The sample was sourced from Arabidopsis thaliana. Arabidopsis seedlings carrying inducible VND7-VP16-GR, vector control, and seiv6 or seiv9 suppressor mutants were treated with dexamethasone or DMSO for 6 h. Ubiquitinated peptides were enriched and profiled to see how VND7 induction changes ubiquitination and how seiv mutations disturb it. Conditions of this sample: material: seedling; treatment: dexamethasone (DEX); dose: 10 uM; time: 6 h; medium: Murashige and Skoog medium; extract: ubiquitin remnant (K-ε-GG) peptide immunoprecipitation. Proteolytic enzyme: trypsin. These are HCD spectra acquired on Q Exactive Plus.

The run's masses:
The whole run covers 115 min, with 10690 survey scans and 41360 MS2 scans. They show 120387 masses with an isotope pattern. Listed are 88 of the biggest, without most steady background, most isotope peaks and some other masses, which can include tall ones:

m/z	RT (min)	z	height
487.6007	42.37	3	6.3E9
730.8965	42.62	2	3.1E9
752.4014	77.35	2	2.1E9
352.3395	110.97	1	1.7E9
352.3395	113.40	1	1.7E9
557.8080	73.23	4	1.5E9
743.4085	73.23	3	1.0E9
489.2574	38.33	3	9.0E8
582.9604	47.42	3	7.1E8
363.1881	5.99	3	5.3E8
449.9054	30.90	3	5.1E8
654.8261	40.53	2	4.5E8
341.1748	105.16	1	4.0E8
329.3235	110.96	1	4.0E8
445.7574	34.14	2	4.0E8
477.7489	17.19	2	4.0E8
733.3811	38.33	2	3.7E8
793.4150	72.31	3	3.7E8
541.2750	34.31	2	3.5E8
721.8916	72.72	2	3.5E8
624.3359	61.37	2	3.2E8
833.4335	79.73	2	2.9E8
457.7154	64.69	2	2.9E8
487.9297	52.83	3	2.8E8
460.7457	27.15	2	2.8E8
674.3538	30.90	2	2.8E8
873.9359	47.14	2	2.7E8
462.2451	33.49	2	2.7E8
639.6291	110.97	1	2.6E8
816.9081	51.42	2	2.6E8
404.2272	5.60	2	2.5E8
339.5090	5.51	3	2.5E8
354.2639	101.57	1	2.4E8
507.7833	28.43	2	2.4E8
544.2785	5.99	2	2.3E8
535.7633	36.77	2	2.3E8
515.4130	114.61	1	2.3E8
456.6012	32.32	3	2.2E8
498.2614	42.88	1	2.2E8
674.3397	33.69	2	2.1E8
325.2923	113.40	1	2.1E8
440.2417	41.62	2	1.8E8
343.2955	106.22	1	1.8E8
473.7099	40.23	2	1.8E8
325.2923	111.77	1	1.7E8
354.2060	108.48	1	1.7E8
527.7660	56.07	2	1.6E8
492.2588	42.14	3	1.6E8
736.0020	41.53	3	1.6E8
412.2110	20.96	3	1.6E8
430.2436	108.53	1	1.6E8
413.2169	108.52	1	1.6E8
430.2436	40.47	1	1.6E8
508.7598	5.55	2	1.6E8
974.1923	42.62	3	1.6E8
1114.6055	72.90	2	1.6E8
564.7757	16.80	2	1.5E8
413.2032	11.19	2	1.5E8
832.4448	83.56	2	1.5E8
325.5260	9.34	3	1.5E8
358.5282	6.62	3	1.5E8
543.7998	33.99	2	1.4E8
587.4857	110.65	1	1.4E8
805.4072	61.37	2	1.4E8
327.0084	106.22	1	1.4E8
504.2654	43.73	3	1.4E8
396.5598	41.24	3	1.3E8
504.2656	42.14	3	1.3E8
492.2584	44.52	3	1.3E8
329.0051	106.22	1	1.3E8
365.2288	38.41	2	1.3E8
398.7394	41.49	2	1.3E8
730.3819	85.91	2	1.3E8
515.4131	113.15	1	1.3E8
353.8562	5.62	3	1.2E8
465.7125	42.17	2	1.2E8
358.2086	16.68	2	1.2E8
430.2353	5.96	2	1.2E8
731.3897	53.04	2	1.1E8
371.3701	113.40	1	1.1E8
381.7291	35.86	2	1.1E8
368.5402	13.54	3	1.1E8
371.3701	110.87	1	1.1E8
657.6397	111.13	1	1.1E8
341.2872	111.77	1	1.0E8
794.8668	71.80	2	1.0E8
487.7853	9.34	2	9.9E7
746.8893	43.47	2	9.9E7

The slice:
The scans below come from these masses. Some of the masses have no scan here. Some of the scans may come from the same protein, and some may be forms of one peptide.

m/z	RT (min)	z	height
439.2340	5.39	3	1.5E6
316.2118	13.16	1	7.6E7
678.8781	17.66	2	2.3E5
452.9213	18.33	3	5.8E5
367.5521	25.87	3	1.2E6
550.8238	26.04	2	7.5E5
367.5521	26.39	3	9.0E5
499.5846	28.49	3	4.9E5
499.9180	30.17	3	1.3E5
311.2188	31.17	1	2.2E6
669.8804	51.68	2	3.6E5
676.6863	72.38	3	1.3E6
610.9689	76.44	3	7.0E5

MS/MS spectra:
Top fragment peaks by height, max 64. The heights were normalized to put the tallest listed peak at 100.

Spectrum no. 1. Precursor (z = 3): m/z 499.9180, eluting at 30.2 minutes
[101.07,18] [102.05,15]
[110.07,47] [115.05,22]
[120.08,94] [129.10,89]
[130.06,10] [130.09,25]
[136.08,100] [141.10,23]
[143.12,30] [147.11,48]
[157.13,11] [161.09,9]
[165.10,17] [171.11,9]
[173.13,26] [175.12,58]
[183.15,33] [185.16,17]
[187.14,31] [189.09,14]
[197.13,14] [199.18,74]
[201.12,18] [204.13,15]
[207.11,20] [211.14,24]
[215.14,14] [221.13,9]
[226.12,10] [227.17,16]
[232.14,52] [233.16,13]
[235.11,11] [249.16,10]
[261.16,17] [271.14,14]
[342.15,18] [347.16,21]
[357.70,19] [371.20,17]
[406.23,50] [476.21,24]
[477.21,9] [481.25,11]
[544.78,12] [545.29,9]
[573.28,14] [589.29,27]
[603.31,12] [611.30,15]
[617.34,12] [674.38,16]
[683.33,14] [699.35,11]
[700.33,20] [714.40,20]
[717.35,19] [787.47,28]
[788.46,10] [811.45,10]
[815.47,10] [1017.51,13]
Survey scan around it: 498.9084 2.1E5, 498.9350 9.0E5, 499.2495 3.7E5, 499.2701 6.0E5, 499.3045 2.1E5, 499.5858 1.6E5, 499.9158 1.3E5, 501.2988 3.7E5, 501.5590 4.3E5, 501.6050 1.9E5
Matched peaks: no ion series assigned
Candidate: no peptide assigned

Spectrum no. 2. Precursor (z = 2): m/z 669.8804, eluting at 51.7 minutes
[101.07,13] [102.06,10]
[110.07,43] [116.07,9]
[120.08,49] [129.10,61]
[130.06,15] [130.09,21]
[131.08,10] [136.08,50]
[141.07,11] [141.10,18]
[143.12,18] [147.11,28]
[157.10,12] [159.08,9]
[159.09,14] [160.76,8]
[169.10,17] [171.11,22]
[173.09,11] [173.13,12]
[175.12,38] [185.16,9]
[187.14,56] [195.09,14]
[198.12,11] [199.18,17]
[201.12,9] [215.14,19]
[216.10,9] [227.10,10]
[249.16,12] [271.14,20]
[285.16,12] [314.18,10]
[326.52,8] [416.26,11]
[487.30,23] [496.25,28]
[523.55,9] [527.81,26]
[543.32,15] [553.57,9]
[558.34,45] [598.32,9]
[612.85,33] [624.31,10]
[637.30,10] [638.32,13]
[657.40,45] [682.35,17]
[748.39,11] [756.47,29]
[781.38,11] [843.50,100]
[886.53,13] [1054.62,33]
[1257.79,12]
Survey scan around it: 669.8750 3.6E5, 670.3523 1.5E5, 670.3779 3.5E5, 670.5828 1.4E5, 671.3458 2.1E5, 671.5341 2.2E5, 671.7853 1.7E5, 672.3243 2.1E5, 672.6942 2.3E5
Matched peaks:
101.07 Imm-Q
175.12 y1
416.26 y4
487.30 y5
496.25 b4
543.32 y10²⁺
558.34 y6
657.40 y7
682.35 b6
756.47 y8
843.50 y9
Candidate: (-17.03)-QAAK(+114.04)SVVAAGLAR
How sure: 99%
From: S-adenosylmethionine synthase 3 (METK3, Q9SJL8)

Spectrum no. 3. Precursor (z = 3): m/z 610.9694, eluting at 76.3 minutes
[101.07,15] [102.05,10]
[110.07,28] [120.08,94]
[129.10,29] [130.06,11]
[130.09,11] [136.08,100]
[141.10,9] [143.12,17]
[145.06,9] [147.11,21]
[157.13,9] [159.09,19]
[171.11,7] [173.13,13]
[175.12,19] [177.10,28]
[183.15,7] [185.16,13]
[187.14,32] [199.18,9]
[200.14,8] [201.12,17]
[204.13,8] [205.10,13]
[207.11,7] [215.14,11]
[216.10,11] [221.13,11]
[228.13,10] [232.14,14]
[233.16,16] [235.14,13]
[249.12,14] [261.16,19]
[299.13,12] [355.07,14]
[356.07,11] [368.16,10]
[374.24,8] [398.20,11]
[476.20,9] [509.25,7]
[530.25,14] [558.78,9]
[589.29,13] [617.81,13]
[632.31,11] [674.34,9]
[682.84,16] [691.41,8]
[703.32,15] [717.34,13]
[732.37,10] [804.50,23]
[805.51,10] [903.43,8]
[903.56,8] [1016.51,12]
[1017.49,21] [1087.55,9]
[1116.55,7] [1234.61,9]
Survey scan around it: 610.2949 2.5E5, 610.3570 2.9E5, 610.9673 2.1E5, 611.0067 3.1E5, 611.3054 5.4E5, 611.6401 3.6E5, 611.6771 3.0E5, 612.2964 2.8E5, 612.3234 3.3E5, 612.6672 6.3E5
Matched peaks:
110.07 Imm-H
120.08 Imm-F
136.08 Imm-Y
173.13 int. VT-CO
175.12 y1
177.10 a2
201.12 int. VT
205.10 b2
216.10 int. NT
221.13 int. TF-CO
249.12 int. TF
368.16 b3
509.25 y8²⁺
558.78 y9²⁺
632.31 y10²⁺
682.84 y11²⁺
703.32 y5
732.37 y12²⁺
903.43 y7
1017.49 y8
1116.55 y9
Candidate: GFYVTFVNTVYNHNR
How sure: 99%
From: UDP-glycosyltransferase 85A1 (UGT85A1, Q9SK82)

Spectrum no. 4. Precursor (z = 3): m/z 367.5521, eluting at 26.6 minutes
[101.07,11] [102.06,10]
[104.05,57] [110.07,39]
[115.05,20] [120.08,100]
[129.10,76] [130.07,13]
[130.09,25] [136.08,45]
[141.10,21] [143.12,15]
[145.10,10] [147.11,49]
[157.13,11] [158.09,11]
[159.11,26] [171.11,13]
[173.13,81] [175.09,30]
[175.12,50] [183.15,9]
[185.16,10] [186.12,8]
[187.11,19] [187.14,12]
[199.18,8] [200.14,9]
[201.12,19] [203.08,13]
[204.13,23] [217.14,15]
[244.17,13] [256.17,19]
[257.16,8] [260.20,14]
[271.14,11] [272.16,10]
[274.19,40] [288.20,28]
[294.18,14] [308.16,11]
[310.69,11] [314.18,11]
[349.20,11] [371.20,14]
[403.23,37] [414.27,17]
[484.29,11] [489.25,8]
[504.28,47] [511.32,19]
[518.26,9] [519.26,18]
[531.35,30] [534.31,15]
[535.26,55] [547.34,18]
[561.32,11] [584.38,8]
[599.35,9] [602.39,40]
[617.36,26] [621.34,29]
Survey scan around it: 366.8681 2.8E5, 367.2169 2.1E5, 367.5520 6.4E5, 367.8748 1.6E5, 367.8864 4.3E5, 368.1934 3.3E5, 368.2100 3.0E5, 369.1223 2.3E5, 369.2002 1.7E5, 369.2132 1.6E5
Matched peaks:
102.06 Imm-E
143.12 a2
158.09 y1-NH3
171.11 b2
175.12 y1
257.16 y2-NH3
274.19 y2
403.23 y3
484.29 b4
504.28 y4
599.35 y5-H2O
617.36 y5
Candidate: LGAK(+114.04)LTEVR
How sure: 99%
From: S-adenosylmethionine synthase 3 (METK3, Q9SJL8) (or a close relative)

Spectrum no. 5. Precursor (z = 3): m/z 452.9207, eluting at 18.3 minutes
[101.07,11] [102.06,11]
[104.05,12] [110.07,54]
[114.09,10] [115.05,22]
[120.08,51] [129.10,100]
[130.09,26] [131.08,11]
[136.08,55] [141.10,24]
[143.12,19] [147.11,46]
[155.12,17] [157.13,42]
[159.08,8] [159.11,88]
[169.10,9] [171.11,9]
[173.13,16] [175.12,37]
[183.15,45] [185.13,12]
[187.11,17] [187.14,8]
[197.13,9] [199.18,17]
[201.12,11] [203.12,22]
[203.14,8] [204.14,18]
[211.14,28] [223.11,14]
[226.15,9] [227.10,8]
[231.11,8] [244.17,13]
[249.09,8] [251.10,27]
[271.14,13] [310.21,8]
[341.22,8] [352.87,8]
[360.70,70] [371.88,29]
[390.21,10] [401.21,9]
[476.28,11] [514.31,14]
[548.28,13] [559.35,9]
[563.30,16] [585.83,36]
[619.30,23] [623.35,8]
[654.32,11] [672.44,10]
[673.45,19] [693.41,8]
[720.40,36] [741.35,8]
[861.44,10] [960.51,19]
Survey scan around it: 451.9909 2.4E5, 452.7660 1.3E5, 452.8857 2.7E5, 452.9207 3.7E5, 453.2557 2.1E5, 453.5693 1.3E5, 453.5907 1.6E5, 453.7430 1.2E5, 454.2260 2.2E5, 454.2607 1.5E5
Matched peaks:
101.07 Imm-Q
102.06 Imm-E
129.10 y1-H2O
130.09 y1-NH3
147.11 y1
159.11 a2
169.10 b2-H2O
187.11 b2
310.21 int. VPI
585.83 y10²⁺
619.30 y6
861.44 y7
960.51 y8
Candidate: SVPIVK(+114.04)GGEQTK
How sure: 80%
From: Methionine aminopeptidase 2B (MAP2B, Q56Y85), if the peptide is right

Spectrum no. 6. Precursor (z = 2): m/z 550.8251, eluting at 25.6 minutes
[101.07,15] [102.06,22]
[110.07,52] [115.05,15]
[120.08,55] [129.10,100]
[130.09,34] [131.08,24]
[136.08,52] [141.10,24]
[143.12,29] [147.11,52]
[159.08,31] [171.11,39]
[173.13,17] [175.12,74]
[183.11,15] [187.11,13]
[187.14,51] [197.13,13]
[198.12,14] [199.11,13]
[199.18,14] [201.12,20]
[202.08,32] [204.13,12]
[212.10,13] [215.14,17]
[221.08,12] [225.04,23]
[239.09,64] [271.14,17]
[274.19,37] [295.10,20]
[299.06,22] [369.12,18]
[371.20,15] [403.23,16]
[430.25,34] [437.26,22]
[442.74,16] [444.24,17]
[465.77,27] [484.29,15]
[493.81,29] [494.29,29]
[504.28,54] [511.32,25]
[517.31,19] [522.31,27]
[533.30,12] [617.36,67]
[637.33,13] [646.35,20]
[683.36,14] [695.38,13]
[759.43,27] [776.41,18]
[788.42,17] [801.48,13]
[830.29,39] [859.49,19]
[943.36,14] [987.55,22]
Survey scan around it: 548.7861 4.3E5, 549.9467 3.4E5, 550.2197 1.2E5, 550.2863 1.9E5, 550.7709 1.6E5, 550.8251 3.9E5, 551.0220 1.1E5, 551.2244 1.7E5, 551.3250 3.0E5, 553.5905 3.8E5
The same neutral mass as scan 4, at another charge. The peaks in common include that scan's b2, b4, y1, y2, y3, y4 and y5.
Matched peaks:
102.06 Imm-E
143.12 a2
171.11 b2
175.12 y1
274.19 y2
371.20 int. GAK(+114.04)
403.23 y3
430.25 y6²⁺
465.77 y7²⁺
484.29 b4
494.29 y8²⁺
504.28 y4
617.36 y5
859.49 y6
987.55 y8
Candidate: LGAK(+114.04)LTEVR
How sure: 99%
From: S-adenosylmethionine synthase 3 (METK3, Q9SJL8) (or a close relative)

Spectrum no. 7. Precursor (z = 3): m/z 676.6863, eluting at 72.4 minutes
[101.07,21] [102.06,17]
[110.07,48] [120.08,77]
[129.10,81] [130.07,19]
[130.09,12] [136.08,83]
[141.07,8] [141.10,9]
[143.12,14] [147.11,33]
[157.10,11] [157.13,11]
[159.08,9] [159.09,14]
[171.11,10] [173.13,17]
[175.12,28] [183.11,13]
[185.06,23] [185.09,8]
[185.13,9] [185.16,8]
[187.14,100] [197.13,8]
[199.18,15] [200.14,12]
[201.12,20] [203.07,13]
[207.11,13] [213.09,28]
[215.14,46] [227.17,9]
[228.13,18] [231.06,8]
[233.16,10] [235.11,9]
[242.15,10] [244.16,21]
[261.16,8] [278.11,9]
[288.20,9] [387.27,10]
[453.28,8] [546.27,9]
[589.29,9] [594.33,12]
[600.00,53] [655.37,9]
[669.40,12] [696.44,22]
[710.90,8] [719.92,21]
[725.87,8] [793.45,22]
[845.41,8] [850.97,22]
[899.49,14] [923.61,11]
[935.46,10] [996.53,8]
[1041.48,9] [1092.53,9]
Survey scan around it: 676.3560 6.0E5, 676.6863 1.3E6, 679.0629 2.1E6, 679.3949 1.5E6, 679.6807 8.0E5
Matched peaks:
102.06 Imm-E
120.08 Imm-F
129.10 y1-H2O
130.09 y1-NH3
147.11 y1
159.09 Imm-W
203.07 a2
231.06 b2
244.16 y2
453.28 int. PLK(+114.04)
600.00 y14³⁺
669.40 y10²⁺
696.44 y5
719.92 y11²⁺
793.45 y12²⁺
850.97 y13²⁺
899.49 y14²⁺
923.61 y7
Candidate: DDPDFTWEVVKPLK(+114.04)PK
How sure: 98%
From: S-adenosylmethionine synthase 3 (METK3, Q9SJL8)

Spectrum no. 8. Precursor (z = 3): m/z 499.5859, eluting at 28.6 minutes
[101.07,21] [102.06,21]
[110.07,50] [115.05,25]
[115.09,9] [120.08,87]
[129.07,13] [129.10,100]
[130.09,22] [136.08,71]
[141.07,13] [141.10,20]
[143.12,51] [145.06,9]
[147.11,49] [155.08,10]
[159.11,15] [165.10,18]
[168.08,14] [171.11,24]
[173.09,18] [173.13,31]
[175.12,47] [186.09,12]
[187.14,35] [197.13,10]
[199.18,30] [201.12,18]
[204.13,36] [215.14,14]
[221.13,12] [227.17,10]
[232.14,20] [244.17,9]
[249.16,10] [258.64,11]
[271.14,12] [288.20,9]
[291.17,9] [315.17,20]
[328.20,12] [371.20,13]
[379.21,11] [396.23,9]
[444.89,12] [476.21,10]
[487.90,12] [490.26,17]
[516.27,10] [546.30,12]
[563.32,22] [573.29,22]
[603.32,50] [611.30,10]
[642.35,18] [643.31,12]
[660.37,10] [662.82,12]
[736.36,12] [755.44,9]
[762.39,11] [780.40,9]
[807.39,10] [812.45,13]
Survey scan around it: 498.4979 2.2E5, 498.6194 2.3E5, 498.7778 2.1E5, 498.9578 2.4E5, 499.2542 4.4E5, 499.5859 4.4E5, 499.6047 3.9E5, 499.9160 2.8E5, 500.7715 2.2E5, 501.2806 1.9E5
Matched peaks:
101.07 Imm-Q
110.07 Imm-H
120.08 Imm-F
136.08 Imm-Y
175.12 y1
232.14 y2
258.64 y4²⁺
379.21 y3
516.27 y4
573.29 y5
611.30 y10²⁺
736.36 y6
807.39 y7
Candidate: FQK(+114.04)TAAYGHFGR
How sure: 99%
From: S-adenosylmethionine synthase 3 (METK3, Q9SJL8) (or a close relative)

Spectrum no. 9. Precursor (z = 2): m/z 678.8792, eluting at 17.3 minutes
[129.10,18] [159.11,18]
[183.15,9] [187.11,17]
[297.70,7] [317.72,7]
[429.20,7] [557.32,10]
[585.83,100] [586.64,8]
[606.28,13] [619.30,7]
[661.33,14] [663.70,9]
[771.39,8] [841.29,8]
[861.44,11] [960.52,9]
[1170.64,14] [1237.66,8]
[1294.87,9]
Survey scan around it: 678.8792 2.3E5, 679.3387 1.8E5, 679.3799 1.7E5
Matched peaks:
129.10 y1-H2O
159.11 a2
187.11 b2
585.83 y10²⁺
619.30 y6
861.44 y7
960.52 y8
1170.64 y10
Candidate: SVPIVK(+114.04)GGEQTK
How sure: 90%
From: Methionine aminopeptidase 2B (MAP2B, Q56Y85)

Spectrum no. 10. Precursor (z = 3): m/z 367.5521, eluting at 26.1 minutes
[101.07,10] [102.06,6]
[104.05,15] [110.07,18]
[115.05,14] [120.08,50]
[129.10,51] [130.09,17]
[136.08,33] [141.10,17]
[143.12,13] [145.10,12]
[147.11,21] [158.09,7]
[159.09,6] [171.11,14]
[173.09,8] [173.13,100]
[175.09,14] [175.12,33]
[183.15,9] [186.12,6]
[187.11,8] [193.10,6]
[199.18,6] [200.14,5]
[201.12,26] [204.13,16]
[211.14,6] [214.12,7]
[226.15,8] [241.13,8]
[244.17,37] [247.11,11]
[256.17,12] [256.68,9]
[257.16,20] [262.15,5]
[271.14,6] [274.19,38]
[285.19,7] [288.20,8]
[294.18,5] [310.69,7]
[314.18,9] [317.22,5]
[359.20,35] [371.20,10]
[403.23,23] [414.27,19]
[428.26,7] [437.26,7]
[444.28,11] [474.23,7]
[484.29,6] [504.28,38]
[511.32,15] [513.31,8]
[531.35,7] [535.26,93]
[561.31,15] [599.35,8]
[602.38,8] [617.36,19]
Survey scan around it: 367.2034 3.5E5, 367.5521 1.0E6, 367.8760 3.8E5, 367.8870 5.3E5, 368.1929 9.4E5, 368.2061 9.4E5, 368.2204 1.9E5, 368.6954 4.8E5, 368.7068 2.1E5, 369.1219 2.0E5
The same precursor as scan 4. Recurring here: that scan's b2, b4, y1, y2, y3, y4 and y5.
Matched peaks:
102.06 Imm-E
143.12 a2
158.09 y1-NH3
171.11 b2
175.12 y1
257.16 y2-NH3
274.19 y2
371.20 int. GAK(+114.04)
403.23 y3
484.29 b4
504.28 y4
599.35 y5-H2O
617.36 y5
Candidate: LGAK(+114.04)LTEVR
How sure: 99%
From: S-adenosylmethionine synthase 3 (METK3, Q9SJL8) (or a close relative)

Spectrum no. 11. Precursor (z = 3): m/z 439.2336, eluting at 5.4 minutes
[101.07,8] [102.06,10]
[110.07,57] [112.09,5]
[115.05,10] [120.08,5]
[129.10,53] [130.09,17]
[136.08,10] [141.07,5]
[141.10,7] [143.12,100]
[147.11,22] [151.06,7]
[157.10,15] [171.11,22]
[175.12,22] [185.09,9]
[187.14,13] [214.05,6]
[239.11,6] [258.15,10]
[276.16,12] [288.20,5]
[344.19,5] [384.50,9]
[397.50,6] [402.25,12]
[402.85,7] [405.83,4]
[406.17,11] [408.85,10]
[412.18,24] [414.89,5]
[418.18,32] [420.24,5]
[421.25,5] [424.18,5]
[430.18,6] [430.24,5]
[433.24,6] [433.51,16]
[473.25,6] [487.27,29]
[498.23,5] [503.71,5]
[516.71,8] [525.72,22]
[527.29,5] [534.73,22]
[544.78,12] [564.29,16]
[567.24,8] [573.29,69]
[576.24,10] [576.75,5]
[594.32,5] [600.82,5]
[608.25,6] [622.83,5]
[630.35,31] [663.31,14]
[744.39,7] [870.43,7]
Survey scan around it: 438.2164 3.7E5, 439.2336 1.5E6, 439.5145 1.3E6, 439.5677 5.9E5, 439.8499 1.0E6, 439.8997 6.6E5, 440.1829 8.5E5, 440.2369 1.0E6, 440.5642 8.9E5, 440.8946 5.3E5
Matched peaks:
102.06 Imm-E
129.10 y1-H2O
130.09 y1-NH3
143.12 a2
147.11 y1
171.11 b2
258.15 y2-H2O
276.16 y2
487.27 y7²⁺
544.78 y8²⁺
564.29 y9-H2O²⁺
573.29 y9²⁺
622.83 y10²⁺
630.35 y5
Candidate: AVGDTK(+114.04)PKEEK
How sure: 70%
Next best: AVGDTKPK(+114.04)EEK (30%)
From: Uncharacterized protein (At5g53880, A0A178UMG1)

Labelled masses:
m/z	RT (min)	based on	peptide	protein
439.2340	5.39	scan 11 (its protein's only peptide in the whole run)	AVGDTK(+114.04)PKEEK (site uncertain)	Uncharacterized protein (A0A178UMG1) (rests on one peptide)
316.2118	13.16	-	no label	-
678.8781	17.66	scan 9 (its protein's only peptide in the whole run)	SVPIVK(+114.04)GGEQTK	MAP2B (rests on one peptide)
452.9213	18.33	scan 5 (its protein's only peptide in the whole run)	SVPIVK(+114.04)GGEQTK (uncertain)	MAP2B, if the peptide is right (rests on one peptide)
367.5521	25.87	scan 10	LGAK(+114.04)LTEVR	METK3 (or a close relative)
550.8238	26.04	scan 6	LGAK(+114.04)LTEVR	METK3 (or a close relative)
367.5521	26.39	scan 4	LGAK(+114.04)LTEVR	METK3 (or a close relative)
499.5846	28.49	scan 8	FQK(+114.04)TAAYGHFGR	METK3 (or a close relative)
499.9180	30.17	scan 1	no label	-
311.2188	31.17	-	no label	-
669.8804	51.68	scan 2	(-17.03)-QAAK(+114.04)SVVAAGLAR	METK3
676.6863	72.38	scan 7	DDPDFTWEVVKPLK(+114.04)PK	METK3
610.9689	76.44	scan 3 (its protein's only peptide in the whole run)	GFYVTFVNTVYNHNR	UGT85A1 (rests on one peptide)

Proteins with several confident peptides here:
- Scans 2, 4, 6, 7, 8 and 10: 4 peptides of S-adenosylmethionine synthase 3 (METK3, Q9SJL8). These scans cover residues 148-156, 288-300 and 362-389 of its 390 residues. 2 of the peptides could also come from a close relative.